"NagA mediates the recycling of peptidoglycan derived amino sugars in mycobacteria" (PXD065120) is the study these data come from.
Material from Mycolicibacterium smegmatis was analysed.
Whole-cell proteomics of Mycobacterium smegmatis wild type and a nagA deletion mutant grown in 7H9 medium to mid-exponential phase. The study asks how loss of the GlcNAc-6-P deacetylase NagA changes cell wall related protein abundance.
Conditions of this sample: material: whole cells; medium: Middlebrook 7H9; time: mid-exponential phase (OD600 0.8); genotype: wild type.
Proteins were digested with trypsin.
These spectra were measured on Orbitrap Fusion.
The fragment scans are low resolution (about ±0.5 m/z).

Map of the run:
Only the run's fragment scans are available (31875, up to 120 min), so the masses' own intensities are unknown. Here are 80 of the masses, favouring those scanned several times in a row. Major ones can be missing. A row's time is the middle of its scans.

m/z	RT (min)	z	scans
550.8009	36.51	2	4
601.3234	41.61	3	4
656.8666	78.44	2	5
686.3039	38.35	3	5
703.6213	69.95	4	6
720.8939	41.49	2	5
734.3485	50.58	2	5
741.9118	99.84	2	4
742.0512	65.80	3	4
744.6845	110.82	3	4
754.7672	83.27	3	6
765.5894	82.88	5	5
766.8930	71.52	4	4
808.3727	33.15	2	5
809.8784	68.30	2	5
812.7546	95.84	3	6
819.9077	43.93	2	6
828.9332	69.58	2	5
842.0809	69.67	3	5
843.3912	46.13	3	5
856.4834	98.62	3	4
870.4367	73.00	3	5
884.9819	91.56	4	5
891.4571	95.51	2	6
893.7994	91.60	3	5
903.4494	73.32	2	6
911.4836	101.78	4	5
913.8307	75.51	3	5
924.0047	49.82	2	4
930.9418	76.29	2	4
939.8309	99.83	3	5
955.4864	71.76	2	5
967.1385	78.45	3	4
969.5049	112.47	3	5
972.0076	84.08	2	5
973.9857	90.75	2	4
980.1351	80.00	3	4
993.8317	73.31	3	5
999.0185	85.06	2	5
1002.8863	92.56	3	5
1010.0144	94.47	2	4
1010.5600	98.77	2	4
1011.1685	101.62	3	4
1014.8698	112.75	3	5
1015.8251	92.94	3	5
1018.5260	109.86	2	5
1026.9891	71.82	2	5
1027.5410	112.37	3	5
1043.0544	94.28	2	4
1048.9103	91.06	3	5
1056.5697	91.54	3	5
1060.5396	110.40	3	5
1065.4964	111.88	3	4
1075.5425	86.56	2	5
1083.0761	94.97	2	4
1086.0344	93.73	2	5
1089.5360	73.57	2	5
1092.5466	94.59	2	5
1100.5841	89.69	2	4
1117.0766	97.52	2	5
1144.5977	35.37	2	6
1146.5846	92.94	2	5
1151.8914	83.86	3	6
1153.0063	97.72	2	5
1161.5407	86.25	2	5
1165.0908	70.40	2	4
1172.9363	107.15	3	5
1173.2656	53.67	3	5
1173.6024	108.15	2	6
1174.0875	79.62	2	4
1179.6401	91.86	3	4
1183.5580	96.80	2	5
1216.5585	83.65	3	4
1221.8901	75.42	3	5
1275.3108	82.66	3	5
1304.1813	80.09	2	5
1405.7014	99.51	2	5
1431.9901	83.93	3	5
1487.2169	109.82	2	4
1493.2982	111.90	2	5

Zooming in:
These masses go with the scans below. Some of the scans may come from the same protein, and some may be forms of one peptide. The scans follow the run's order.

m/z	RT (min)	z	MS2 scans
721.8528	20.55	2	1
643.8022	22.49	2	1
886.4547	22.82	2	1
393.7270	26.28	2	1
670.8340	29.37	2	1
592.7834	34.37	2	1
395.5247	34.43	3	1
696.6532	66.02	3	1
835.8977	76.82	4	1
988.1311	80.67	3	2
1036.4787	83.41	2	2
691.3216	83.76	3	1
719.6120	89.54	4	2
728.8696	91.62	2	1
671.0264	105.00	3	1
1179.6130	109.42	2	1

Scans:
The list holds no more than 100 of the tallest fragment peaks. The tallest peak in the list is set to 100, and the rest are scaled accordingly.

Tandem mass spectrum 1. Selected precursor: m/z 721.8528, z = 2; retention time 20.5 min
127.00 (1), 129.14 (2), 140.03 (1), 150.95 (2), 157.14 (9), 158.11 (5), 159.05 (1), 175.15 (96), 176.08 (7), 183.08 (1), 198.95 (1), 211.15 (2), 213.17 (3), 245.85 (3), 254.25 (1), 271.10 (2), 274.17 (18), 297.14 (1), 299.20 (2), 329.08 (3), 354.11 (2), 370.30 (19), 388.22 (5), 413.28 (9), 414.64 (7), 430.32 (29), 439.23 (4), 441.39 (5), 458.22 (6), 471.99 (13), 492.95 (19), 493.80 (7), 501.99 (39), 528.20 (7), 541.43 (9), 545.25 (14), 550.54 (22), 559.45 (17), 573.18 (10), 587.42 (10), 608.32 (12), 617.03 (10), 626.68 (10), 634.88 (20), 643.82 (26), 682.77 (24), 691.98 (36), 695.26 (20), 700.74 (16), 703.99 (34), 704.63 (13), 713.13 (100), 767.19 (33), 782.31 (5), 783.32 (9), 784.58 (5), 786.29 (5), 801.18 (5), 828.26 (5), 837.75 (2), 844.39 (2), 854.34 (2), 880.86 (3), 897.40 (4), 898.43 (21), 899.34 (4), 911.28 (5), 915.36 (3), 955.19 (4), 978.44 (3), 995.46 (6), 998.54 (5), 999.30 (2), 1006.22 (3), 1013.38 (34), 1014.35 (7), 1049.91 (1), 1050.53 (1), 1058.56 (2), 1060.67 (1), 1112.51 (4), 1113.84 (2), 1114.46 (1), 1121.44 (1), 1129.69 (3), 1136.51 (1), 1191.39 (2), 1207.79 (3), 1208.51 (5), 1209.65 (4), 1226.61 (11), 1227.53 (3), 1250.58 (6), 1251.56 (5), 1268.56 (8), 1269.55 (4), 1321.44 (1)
ID: LPDDARDDDVRR
Certainty: confident
Protein: Acyl-CoA dehydrogenase FadE36 (fadE36, I7FMQ8)
Ion assignments:
713.13 → p-H2O(2+)
175.15 → y1
501.99 → y8(2+)
1013.38 → b9
430.32 → y3
898.43 → b8
634.88 → b11(2+)
492.95 → y8-H2O(2+)
559.45 → y9(2+)
545.25 → y4
617.03 → y10(2+)
783.32 → b7
157.14 → y1-H2O
413.28 → y3-NH3 or a4
1268.56 → b11
1014.35 → b9 isotope
1250.58 → b11-H2O
995.46 → b9-H2O
388.22 → y6(2+)
1112.51 → b10
899.34 → b8 isotope
1269.55 → b11 isotope
211.15 → b2

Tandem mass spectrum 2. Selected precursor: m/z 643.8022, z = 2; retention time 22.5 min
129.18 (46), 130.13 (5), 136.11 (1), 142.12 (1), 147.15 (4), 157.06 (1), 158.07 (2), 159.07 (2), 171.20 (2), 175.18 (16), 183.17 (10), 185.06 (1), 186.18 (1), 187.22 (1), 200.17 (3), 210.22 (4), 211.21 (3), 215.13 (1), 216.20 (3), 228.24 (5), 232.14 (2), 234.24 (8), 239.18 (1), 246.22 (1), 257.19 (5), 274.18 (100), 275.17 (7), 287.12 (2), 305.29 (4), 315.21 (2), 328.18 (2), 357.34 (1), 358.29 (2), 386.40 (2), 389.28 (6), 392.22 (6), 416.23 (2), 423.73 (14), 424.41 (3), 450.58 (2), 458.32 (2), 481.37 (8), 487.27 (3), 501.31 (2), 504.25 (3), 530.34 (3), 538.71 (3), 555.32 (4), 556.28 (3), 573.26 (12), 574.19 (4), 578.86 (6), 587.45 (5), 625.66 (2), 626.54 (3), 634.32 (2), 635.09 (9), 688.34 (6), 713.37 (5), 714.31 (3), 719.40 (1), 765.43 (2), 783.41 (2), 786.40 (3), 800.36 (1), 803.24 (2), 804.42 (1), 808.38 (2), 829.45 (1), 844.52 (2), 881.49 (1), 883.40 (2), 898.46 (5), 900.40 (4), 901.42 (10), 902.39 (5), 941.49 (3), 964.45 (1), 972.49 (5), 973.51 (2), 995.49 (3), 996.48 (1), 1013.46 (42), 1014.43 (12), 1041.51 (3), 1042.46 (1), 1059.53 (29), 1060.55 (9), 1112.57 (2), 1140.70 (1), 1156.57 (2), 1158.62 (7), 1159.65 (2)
Against scan 1, this peptide measures about 156.10 Da lighter. Recurring here: that scan's b2, b7, b8, b9, b10 and y1. Shifted by that mass, divided by the ion's charge: scan 1's y3 to 274.18 (y2 here), y4 to 389.28 (y3 here), y8(2+) to 423.73 (y7(2+) here), y9(2+) to 481.37 (y8(2+) here).
ID: LPDDARDDDVR
Certainty: confident
Protein: Acyl-CoA dehydrogenase FadE36 (fadE36, I7FMQ8)
Ion assignments:
274.18 → y2
1013.46 → b9
1059.53 → y9-NH3
175.18 → y1
423.73 → y7(2+)
1014.43 → b9 isotope
183.17 → a2
1060.55 → y9-NH3 isotope
635.09 → p-H2O(2+)
481.37 → y8(2+)
389.28 → y3
257.19 → y2-NH3
898.46 → b8
587.45 → y10(2+)
995.49 → b9-H2O
211.21 → b2
504.25 → y4
487.27 → y4-NH3
765.43 → b7-H2O
158.07 → y1-NH3
783.41 → b7
1112.57 → b10

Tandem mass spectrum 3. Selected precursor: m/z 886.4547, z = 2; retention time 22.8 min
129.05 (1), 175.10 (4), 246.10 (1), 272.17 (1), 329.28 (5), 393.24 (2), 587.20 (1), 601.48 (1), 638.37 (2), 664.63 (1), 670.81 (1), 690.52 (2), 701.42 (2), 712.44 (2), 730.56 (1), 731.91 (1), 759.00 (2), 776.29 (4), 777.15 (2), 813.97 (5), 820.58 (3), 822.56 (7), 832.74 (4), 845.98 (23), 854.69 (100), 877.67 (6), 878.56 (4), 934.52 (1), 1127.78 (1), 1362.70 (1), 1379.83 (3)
ID: RPPLHGLTPSAHDM(ox)AR
Certainty: probable
Protein: Acyl-CoA dehydrogenase FadE36 (fadE36, I7FMQ8)
Ion assignments:
854.69 → b8-H2O
877.67 → p-H2O(2+)
175.10 → y1
1379.83 → b13
393.24 → y3
690.52 → b13(2+)
246.10 → y2

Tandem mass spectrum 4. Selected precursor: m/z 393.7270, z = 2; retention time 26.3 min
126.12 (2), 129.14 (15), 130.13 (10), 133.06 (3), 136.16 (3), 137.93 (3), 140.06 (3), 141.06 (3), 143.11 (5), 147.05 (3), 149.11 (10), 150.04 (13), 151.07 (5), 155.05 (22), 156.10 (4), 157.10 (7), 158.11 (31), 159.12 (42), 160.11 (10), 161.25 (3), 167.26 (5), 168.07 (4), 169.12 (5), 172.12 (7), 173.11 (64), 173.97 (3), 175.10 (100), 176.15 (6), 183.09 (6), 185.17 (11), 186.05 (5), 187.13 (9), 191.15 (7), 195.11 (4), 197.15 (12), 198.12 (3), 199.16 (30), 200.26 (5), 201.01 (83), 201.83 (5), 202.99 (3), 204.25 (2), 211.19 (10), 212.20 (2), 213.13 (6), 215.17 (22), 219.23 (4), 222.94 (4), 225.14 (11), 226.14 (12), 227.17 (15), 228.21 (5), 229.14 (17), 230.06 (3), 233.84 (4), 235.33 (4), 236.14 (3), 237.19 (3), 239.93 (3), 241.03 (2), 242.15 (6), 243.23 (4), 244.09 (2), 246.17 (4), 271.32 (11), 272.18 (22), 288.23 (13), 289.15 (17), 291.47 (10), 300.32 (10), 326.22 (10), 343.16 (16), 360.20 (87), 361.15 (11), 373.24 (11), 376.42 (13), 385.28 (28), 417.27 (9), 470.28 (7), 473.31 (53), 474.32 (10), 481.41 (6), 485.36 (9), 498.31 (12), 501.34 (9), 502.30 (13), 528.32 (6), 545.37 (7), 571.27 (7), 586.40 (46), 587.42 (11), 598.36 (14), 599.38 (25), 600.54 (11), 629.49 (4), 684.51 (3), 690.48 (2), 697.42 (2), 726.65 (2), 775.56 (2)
ID: AELIAGGR
Certainty: confident
Protein: Acyl-CoA dehydrogenase FadE36 (fadE36, I7FMQ8)
Ion assignments:
175.10 → y1
360.20 → y4
201.01 → b2
173.11 → a2
473.31 → y5
586.40 → y6
158.11 → y1-NH3
272.18 → y3-NH3
289.15 → y3
343.16 → y4-NH3
498.31 → b5
587.42 → y6 isotope
361.15 → y4 isotope
474.32 → y5 isotope
157.10 → y1-H2O
183.09 → b2-H2O
697.42 → y7-H2O

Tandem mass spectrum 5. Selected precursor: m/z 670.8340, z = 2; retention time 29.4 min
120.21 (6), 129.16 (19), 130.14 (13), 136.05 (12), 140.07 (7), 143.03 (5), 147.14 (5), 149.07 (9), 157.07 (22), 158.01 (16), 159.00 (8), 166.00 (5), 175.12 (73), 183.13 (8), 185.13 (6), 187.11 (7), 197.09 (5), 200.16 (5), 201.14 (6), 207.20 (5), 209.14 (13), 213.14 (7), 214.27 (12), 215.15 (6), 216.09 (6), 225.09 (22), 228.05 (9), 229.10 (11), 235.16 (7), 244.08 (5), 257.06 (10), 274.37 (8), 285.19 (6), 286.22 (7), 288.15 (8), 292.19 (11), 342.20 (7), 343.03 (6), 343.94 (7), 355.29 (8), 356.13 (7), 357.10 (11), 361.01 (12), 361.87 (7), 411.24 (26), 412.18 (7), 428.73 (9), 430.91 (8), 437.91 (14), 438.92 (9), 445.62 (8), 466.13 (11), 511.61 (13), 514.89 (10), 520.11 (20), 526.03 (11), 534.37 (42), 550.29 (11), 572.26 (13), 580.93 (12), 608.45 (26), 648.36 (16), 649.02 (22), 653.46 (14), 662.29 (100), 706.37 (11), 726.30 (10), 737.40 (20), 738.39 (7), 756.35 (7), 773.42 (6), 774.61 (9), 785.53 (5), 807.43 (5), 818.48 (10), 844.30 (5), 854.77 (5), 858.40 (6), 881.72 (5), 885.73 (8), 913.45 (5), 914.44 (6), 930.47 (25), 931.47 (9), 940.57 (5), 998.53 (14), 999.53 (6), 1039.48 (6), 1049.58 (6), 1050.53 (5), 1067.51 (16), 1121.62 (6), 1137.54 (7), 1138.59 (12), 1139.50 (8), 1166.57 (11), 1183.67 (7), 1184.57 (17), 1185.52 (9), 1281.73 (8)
ID: RWGSQWEHVR
Certainty: confident
Protein: Acyl-CoA dehydrogenase FadE36 (fadE36, I7FMQ8)
Ion assignments:
175.12 → y1
534.37 → b8(2+)
411.24 → y3
930.47 → b7
157.07 → y1-H2O
129.16 → a1
1184.57 → y9
1067.51 → b8
998.53 → y8
1138.59 → a9
1166.57 → b9
726.30 → y5
931.47 → b7 isotope
1185.52 → y9 isotope
412.18 → y3 isotope
773.42 → a6
1039.48 → a8
999.53 → y8 isotope
1049.58 → b8-H2O
913.45 → b7-NH3

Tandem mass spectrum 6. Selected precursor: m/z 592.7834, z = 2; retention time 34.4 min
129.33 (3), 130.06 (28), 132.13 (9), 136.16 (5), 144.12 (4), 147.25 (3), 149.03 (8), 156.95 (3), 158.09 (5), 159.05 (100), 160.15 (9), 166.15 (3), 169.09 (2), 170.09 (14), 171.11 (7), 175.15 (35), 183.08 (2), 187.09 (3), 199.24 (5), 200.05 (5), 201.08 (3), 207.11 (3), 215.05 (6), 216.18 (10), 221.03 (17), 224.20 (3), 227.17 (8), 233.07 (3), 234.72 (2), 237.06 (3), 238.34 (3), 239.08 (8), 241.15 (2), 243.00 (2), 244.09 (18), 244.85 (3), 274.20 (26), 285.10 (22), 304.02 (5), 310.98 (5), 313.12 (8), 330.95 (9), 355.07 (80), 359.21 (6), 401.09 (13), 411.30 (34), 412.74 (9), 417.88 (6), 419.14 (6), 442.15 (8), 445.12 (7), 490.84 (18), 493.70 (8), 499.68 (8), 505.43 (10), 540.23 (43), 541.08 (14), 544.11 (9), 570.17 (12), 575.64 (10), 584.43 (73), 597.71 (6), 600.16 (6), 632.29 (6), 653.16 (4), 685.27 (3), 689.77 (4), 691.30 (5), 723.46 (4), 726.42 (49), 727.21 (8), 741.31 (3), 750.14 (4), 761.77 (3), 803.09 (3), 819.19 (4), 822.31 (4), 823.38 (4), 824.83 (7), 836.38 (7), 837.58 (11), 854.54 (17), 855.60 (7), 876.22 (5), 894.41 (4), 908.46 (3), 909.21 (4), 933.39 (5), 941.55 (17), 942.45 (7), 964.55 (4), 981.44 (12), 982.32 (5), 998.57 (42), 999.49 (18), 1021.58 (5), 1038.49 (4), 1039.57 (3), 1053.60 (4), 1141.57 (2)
Against scan 5, the neutral mass is about 156.10 Da lighter. Shared peaks include that scan's y1, y3, y5 and y8.
ID: WGSQWEHVR
Certainty: confident
Protein: Acyl-CoA dehydrogenase FadE36 (fadE36, I7FMQ8)
Ion assignments:
726.42 → y5
540.23 → y4
998.57 → y8
175.15 → y1
411.30 → y3
274.20 → y2
490.84 → y8-H2O(2+)
244.09 → b2
999.49 → y8 isotope
854.54 → y6
941.55 → y7
541.08 → y4 isotope
981.44 → y8-NH3
216.18 → a2
227.17 → b2-NH3
442.15 → b4-NH3
313.12 → b3-H2O
855.60 → y6 isotope
836.38 → y6-H2O
942.45 → y7 isotope
158.09 → y1-NH3
982.32 → y8-NH3 isotope
894.41 → b7-NH3

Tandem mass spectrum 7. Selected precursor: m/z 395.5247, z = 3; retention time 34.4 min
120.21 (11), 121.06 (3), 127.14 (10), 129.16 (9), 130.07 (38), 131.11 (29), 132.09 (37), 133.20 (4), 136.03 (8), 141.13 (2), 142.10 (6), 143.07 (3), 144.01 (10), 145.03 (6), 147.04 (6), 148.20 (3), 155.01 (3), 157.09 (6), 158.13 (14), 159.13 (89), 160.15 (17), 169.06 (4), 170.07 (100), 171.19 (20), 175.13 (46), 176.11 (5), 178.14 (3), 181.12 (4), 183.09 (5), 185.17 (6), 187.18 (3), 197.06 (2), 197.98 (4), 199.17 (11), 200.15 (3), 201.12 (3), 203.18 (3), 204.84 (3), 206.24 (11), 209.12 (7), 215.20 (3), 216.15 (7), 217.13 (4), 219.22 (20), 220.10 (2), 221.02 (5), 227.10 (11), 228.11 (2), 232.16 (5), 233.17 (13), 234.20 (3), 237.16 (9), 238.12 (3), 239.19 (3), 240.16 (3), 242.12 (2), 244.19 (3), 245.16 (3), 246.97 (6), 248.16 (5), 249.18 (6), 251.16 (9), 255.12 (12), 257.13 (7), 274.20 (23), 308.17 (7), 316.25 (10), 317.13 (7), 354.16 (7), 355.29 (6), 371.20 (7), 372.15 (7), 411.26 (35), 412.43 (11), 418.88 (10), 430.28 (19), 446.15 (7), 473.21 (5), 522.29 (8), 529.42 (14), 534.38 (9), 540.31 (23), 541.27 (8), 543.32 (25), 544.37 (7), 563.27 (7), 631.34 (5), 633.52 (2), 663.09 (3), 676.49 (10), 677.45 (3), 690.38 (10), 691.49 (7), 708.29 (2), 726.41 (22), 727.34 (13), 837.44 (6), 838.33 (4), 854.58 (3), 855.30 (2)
Same neutral mass as scan 6, in a different charge state and at about the same time. Recurring here: scan 6's b2, y1, y2, y3, y4 and y5.
ID: WGSQWEHVR
Certainty: confident
Protein: Acyl-CoA dehydrogenase FadE36 (fadE36, I7FMQ8)
Ion assignments:
159.13 → imm W
175.13 → y1
411.26 → y3
274.20 → y2
540.31 → y4
726.41 → y5
158.13 → y1-NH3
727.34 → y5 isotope
412.43 → y3 isotope
206.24 → y3(2+)
418.88 → y6-H2O(2+)
541.27 → y4 isotope
522.29 → y4-H2O
216.15 → a2
244.19 → b2

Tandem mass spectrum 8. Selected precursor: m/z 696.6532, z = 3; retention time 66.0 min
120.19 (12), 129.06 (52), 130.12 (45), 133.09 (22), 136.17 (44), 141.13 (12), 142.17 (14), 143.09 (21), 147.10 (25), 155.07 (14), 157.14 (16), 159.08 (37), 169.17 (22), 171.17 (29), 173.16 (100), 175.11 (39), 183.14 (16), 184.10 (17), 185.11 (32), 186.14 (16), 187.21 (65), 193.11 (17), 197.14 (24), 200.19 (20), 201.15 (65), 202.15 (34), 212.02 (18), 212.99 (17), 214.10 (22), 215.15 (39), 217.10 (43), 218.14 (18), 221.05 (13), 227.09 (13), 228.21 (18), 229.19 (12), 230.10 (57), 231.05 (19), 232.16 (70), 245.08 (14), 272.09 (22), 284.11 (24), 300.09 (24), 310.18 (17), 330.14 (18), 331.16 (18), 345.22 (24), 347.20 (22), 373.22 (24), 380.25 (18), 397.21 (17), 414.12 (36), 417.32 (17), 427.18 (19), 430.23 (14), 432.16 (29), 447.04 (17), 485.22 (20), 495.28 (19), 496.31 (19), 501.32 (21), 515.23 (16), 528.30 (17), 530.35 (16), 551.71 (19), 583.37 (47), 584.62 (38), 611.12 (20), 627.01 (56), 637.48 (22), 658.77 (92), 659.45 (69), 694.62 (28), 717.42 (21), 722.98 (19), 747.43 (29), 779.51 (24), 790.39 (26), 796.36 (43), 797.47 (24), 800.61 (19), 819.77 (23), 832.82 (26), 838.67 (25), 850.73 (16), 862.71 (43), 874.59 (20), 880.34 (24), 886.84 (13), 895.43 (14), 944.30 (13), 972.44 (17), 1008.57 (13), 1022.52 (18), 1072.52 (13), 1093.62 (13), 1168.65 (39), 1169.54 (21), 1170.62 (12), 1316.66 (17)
ID: NDDSVLGAPFQM(ox)VDHVDGR
Certainty: confident
Protein: Acyl-CoA dehydrogenase FadE36 (fadE36, I7FMQ8)
Ion assignments:
658.77 → y11(2+) or y18(3+)
232.16 → y2
230.10 → b2
583.37 → y5
215.15 → y2-NH3
175.11 → y1
414.12 → b4-H2O
432.16 → b4
694.62 → y12(2+)
345.22 → b3
779.51 → y14(2+)
347.20 → y3
637.48 → b12-H2O(2+)
722.98 → y13(2+)
330.14 → y3-NH3
1316.66 → y11
157.14 → y1-H2O
1072.52 → y9
944.30 → y8
120.19 → imm F

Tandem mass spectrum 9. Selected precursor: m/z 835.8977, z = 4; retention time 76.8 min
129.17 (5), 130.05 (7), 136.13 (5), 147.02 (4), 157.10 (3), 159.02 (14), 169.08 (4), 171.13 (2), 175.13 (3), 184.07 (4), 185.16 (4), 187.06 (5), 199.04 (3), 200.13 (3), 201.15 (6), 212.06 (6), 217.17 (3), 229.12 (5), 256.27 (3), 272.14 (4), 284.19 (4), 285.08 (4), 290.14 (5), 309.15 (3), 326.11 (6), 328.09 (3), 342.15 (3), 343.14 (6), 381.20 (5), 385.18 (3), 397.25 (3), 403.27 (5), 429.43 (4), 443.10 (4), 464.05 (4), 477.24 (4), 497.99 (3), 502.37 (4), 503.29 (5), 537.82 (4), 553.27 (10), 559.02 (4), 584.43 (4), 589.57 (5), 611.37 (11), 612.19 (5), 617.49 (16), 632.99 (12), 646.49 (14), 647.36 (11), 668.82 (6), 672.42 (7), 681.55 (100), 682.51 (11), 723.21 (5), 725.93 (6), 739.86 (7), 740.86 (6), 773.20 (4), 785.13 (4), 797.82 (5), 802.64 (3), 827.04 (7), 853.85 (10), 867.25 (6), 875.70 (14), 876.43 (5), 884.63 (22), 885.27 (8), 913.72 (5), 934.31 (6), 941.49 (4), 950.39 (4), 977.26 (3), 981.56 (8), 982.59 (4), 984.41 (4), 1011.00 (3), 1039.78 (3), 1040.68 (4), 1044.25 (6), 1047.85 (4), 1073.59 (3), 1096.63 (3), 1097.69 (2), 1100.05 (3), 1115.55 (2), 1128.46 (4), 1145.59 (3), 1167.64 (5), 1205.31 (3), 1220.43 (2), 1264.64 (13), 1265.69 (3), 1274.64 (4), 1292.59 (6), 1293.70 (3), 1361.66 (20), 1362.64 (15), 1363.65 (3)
ID: NPMFGHIHTDAAWSSDLVPPADELADRYSK
Certainty: confident
Protein: Acyl-CoA dehydrogenase FadE36 (fadE36, I7FMQ8)
Ion assignments:
681.55 → y12(2+)
884.63 → b16(2+)
1361.66 → y12
1362.64 → y12 isotope
159.02 → imm W
875.70 → b16-H2O(2+) or b16-NH3(2+)
1264.64 → y11
632.99 → y11(2+)
611.37 → b11(2+)
553.27 → y4
981.56 → y8
130.05 → y1-NH3
212.06 → b2
343.14 → b3
326.11 → b3-NH3
1292.59 → b12
1167.64 → y10
136.13 → imm Y
184.07 → a2
982.59 → y8 isotope
147.02 → y1
397.25 → y3
1265.69 → y11 isotope
1293.70 → b12 isotope

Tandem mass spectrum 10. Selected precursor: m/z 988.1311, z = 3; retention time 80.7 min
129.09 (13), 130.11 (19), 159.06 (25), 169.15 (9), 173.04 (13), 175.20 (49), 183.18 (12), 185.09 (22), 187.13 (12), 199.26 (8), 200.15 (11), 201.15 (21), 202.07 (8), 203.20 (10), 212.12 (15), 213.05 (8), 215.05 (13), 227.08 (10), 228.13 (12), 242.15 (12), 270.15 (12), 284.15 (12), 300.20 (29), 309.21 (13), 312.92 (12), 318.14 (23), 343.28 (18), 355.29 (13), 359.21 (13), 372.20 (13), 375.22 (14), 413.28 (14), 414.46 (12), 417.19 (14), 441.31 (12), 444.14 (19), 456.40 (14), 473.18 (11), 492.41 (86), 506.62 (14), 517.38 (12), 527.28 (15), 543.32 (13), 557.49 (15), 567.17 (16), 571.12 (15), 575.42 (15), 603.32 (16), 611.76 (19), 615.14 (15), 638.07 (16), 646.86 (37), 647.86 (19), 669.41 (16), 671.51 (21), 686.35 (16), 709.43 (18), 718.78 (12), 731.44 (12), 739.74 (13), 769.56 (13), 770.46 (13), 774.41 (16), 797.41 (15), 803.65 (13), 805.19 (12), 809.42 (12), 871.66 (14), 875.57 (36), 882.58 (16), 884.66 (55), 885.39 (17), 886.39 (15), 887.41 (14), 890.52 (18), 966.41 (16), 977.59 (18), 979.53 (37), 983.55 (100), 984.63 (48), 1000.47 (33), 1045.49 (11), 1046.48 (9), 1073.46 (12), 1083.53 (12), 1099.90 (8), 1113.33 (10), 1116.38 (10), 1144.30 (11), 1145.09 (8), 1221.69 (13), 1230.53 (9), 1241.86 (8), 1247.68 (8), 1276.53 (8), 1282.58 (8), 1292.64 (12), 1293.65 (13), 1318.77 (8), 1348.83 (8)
Against scan 9, this peptide measures about 378.19 Da lighter. Recurring here: scan 9's b2 and b16(2+). Shifted by that mass, divided by the ion's charge: scan 9's y4 to 175.20 (y1 here), y8 to 603.32 (y5 here), y12 to 983.55 (y9 here), y12(2+) to 492.41 (y9(2+) here).
ID: NPMFGHIHTDAAWSSDLVPPADELADR
Certainty: confident
Protein: Acyl-CoA dehydrogenase FadE36 (fadE36, I7FMQ8)
Ion assignments:
983.55 → y9
492.41 → y9(2+)
884.66 → b16(2+)
175.20 → y1
984.63 → y9 isotope
646.86 → b12(2+)
875.57 → b16-H2O(2+)
159.06 → imm W
603.32 → y5
212.12 → b2
797.41 → b7
871.66 → y16(2+)
1221.69 → b11
1083.53 → y20(2+)

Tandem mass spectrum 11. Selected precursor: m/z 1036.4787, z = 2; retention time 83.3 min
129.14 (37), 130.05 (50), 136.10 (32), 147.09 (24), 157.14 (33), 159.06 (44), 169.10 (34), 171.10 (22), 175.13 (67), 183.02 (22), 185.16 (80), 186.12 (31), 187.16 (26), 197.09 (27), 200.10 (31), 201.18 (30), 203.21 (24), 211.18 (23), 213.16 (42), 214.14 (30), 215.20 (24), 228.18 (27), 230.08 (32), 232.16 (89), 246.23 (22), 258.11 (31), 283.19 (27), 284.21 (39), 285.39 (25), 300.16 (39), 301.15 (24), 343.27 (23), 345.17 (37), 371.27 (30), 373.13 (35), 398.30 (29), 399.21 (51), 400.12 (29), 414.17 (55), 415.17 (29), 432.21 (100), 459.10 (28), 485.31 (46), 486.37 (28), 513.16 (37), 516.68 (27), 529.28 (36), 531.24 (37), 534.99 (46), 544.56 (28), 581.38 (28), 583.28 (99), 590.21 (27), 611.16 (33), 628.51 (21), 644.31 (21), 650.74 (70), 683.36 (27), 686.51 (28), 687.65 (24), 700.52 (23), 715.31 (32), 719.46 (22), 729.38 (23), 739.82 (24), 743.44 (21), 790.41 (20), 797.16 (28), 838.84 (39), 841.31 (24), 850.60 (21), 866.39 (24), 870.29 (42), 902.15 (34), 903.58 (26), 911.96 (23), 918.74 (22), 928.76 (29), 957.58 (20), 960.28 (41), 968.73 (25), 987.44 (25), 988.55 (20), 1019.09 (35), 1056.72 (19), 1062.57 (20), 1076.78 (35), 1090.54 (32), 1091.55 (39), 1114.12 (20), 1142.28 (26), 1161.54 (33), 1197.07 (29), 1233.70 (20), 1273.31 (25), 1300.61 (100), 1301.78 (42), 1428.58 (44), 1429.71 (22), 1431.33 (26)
Relative to scan 8, this peptide measures about 15.99 Da lighter. Shared peaks include scan 8's b2, b3, b4, y1, y2 and y5. Shifted by that mass, divided by the ion's charge: scan 8's y11 to 1300.61, y12(2+) to 686.51, y13(2+) to 715.31.
ID: NDDSVLGAPFQMVDHVDGR
Certainty: confident
Protein: Acyl-CoA dehydrogenase FadE36 (fadE36, I7FMQ8)
Ion assignments:
432.21 → b4
1300.61 → y11
583.28 → y5
232.16 → y2
650.74 → y11(2+)
175.13 → y1
414.17 → b4-H2O
1428.58 → y13
1301.78 → y11 isotope
513.16 → b5-H2O
531.24 → b5
345.17 → b3
157.14 → y1-H2O
715.31 → y13(2+)
230.08 → b2
686.51 → y12(2+)
683.36 → b7-H2O
1429.71 → y13 isotope
644.31 → b6

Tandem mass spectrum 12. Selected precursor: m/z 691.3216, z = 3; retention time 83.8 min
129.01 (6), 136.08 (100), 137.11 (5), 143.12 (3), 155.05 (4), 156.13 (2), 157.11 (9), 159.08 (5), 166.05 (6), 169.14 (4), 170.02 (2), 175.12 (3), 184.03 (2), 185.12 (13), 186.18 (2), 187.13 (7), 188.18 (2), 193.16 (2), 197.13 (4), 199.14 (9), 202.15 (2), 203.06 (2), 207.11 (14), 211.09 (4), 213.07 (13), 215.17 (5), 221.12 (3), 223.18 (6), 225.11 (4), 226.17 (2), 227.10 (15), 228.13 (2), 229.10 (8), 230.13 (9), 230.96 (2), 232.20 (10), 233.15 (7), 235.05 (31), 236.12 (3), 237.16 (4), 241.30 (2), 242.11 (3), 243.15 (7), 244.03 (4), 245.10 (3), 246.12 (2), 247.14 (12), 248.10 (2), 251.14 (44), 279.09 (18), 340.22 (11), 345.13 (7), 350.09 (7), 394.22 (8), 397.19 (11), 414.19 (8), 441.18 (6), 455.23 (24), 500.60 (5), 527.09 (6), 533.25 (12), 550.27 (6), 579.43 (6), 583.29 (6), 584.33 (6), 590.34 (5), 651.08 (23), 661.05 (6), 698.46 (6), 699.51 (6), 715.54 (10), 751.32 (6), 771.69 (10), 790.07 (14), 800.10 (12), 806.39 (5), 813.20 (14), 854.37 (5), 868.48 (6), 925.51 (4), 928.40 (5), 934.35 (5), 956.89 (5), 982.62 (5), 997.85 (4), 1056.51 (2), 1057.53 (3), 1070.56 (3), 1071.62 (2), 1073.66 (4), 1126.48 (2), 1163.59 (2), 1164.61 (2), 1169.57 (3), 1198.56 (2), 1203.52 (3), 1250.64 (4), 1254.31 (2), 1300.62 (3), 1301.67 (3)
The same neutral mass as scan 11, at another charge and at about the same time. Shared peaks include scan 11's b2, b3, y1, y2, y5, y11 and y11(2+).
ID: NDDSVLGAPFQMVDHVDGR
Certainty: confident
Protein: Acyl-CoA dehydrogenase FadE36 (fadE36, I7FMQ8)
Ion assignments:
651.08 → y11(2+)
213.07 → b2-NH3
232.20 → y2
771.69 → y14(2+)
230.13 → b2
157.11 → y1-H2O
414.19 → b4-H2O
345.13 → b3
698.46 → y6
583.29 → y5
928.40 → y8
175.12 → y1
1300.62 → y11
1301.67 → y11 isotope
1203.52 → y10
202.15 → a2
1056.51 → y9

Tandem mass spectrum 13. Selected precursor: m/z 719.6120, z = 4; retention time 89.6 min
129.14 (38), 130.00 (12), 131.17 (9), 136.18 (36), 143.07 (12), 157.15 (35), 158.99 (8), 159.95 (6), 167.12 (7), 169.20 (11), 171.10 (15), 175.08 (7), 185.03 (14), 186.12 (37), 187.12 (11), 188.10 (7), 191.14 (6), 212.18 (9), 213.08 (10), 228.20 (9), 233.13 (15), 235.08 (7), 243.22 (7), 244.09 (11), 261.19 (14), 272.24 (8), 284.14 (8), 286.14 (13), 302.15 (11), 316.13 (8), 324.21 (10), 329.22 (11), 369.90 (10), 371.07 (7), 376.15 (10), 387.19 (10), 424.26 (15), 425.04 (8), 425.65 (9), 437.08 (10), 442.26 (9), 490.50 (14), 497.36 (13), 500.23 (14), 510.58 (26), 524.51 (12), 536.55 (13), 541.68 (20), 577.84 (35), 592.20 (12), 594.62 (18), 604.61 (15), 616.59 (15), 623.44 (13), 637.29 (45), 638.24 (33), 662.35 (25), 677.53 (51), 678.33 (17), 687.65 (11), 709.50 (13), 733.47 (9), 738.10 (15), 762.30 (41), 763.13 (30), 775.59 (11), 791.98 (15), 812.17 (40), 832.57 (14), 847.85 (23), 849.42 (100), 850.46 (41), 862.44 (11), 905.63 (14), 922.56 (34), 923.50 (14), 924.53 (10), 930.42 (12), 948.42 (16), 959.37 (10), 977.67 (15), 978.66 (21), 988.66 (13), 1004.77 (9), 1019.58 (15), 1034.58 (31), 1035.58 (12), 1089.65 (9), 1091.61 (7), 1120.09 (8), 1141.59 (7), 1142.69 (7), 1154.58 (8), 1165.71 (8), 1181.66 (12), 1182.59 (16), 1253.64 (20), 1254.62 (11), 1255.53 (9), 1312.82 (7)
ID: ALSDLHAVDPYAVGLGDFGKPDGYLER
Certainty: confident
Protein: Acyl-CoA dehydrogenase FadE36 (fadE36, I7FMQ8)
Ion assignments:
849.42 → y7
637.29 → y5 or b6
850.46 → y7 isotope
762.30 → y14(2+) or b15(2+)
812.17 → y15(2+)
136.18 → imm Y
157.15 → a2 or y1-H2O
922.56 → b9
1034.58 → y9
847.85 → b17(2+) or y16(2+)
1253.64 → b12
1182.59 → b11
977.67 → y18(2+)
1019.58 → b10
500.23 → b5
923.50 → b9 isotope
286.14 → y2-H2O
1035.58 → y9 isotope
1181.66 → y10
1254.62 → b12 isotope
244.09 → a3
387.19 → b4
1154.58 → a11
1120.09 → y21(2+) or b22(2+)
272.24 → b3
175.08 → y1
167.12 → b2-H2O

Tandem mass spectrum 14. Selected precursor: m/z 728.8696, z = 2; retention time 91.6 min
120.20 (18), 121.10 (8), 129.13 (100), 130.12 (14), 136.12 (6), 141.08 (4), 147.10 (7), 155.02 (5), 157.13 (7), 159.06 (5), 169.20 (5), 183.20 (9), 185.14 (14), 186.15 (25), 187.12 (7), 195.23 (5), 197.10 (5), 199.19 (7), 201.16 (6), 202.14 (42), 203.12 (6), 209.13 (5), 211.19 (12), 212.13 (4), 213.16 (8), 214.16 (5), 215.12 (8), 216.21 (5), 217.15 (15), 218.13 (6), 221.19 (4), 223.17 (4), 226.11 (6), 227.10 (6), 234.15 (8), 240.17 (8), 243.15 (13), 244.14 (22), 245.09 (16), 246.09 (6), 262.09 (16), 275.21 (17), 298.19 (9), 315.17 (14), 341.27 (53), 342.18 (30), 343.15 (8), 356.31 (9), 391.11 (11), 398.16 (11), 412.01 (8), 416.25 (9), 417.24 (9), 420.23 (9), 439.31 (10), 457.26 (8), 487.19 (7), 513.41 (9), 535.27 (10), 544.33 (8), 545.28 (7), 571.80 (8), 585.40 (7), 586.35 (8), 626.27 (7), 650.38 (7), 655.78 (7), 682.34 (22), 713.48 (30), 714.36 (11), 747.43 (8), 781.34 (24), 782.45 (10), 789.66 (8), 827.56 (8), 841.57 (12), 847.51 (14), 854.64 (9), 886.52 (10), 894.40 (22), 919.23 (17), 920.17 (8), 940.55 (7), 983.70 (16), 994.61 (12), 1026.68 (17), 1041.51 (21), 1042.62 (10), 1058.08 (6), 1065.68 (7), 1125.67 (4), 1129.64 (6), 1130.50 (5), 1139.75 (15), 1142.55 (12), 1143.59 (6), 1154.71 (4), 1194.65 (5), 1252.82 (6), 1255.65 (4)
ID: SNLTFLVFDDASK
Certainty: confident
Protein: Acyl-CoA dehydrogenase FadE36 (fadE36, I7FMQ8)
Ion assignments:
129.13 → y1-H2O
202.14 → b2
781.34 → y7
682.34 → y6
894.40 → y8
1041.51 → y9
120.20 → imm F
217.15 → y2-NH3
185.14 → b2-NH3
315.17 → b3
1142.55 → y10
391.11 → y7(2+)
398.16 → b4-H2O
535.27 → y5
782.45 → y7 isotope
1042.62 → y9 isotope
416.25 → b4
298.19 → b3-NH3
420.23 → y4
234.15 → y2
571.80 → y10(2+)
747.43 → a7
147.10 → y1
1143.59 → y10 isotope
1255.65 → y11

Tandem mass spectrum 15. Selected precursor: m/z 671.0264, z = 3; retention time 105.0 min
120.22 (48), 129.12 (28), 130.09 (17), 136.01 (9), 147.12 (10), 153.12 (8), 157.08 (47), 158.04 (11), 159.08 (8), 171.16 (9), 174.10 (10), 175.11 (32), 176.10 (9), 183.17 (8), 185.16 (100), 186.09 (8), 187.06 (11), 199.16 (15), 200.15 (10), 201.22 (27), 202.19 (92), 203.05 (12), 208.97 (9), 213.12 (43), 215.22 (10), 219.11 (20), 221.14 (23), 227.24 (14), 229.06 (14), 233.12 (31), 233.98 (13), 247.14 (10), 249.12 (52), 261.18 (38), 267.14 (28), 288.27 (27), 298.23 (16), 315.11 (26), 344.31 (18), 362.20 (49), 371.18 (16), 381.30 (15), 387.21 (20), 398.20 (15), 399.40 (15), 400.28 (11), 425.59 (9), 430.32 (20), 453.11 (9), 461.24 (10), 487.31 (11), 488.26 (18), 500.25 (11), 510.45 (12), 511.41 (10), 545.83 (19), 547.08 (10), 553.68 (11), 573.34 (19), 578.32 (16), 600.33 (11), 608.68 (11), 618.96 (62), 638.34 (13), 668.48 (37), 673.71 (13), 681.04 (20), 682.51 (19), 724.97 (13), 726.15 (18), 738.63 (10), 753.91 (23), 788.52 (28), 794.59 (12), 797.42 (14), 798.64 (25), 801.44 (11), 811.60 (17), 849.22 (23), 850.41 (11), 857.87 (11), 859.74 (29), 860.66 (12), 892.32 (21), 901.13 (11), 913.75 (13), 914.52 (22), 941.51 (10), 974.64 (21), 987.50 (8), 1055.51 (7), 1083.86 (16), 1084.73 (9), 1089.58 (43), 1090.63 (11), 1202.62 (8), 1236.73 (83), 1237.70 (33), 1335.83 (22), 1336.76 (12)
Relative to scan 14, this peptide measures about 554.33 Da heavier. The peaks in common include that scan's b2. Shifted by that mass: that scan's y2 to 788.52 (y6 here), y4 to 974.64 (y8 here), y5 to 1089.58 (y9 here), y6 to 1236.73 (y10 here), y7 to 1335.83 (y11 here).
ID: SNLTFLVFDDASKWVLR
Certainty: confident
Protein: Acyl-CoA dehydrogenase FadE36 (fadE36, I7FMQ8)
Ion assignments:
202.19 → b2
1236.73 → y10
618.96 → y10(2+)
120.22 → imm F
157.08 → y1-H2O
1089.58 → y9
668.48 → y11(2+)
1237.70 → y10 isotope
175.11 → y1
788.52 → y6
288.27 → y2
798.64 → y13(2+)
849.22 → y14(2+)
1335.83 → y11
974.64 → y8
387.21 → y3
430.32 → y7(2+)
573.34 → y4
298.23 → b3-NH3
724.97 → y12(2+)
1336.76 → y11 isotope
510.45 → b9-H2O(2+)
1090.63 → y9 isotope
174.10 → a2

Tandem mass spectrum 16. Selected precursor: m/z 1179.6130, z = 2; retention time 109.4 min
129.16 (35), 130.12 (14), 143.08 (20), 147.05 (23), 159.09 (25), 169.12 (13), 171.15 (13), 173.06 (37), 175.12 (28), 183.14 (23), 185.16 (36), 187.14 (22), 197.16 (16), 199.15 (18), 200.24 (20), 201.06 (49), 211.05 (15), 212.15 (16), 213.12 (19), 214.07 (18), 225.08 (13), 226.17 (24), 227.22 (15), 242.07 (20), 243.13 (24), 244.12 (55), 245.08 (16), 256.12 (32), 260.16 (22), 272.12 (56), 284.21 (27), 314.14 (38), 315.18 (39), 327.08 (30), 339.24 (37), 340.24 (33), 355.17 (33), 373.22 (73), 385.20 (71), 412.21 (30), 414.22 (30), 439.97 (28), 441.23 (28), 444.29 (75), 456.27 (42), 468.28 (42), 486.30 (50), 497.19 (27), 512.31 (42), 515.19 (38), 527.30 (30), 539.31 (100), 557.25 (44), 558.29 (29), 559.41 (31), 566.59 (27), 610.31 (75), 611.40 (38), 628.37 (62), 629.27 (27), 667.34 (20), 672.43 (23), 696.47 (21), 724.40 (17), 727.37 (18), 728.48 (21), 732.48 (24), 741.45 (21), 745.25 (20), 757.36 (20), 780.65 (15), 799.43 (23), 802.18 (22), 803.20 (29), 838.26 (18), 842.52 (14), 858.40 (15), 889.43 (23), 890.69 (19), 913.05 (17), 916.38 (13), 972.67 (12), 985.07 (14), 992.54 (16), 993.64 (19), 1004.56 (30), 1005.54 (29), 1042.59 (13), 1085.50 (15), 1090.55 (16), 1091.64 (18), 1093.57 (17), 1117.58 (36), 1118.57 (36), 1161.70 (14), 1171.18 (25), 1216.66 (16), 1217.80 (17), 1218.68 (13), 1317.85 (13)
ID: TAAELAALGDQTVIDNCIDALIK
Certainty: confident
Protein: Acyl-CoA dehydrogenase FadE36 (fadE36, I7FMQ8)
Ion assignments:
539.31 → b6-H2O
444.29 → y4
610.31 → b7-H2O
373.22 → y3 or b4
628.37 → b7
244.12 → b3
486.30 → b5
557.25 → b6
468.28 → b5-H2O
611.40 → b7-H2O isotope
173.06 → b2
1117.58 → y10
129.16 → y1-H2O
355.17 → b4-H2O or y3-H2O
559.41 → y5
1004.56 → y9
629.27 → b7 isotope
243.13 → y2-NH3
226.17 → b3-H2O
147.05 → y1
672.43 → y6
889.43 → y8
260.16 → y2
741.45 → b8
993.64 → y19(2+)
1093.57 → y21(2+)
1216.66 → y11

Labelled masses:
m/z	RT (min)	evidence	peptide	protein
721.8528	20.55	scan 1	LPDDARDDDVRR	fadE36
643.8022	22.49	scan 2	LPDDARDDDVR	fadE36
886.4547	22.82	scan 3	RPPLHGLTPSAHDM(ox)AR	fadE36
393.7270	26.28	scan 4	AELIAGGR	fadE36
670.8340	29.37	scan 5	RWGSQWEHVR	fadE36
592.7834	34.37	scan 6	WGSQWEHVR	fadE36
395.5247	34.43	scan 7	WGSQWEHVR	fadE36
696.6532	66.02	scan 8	NDDSVLGAPFQM(ox)VDHVDGR	fadE36
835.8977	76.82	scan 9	NPMFGHIHTDAAWSSDLVPPADELADRYSK	fadE36
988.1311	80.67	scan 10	NPMFGHIHTDAAWSSDLVPPADELADR	fadE36
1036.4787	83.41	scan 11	NDDSVLGAPFQMVDHVDGR	fadE36
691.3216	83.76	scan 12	NDDSVLGAPFQMVDHVDGR	fadE36
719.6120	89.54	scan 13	ALSDLHAVDPYAVGLGDFGKPDGYLER	fadE36
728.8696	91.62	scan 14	SNLTFLVFDDASK	fadE36
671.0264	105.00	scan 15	SNLTFLVFDDASKWVLR	fadE36
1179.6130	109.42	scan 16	TAAELAALGDQTVIDNCIDALIK	fadE36

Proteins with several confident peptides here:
- Scans 1, 2, 3, 4, 5, 6, 7, 8, 9, 10, 11, 12, 13, 14, 15 and 16: 13 peptides of Acyl-CoA dehydrogenase FadE36 (fadE36, I7FMQ8). These scans cover residues 29-69, 92-110, 114-163, 167-188 and 251-280 of its 337 residues.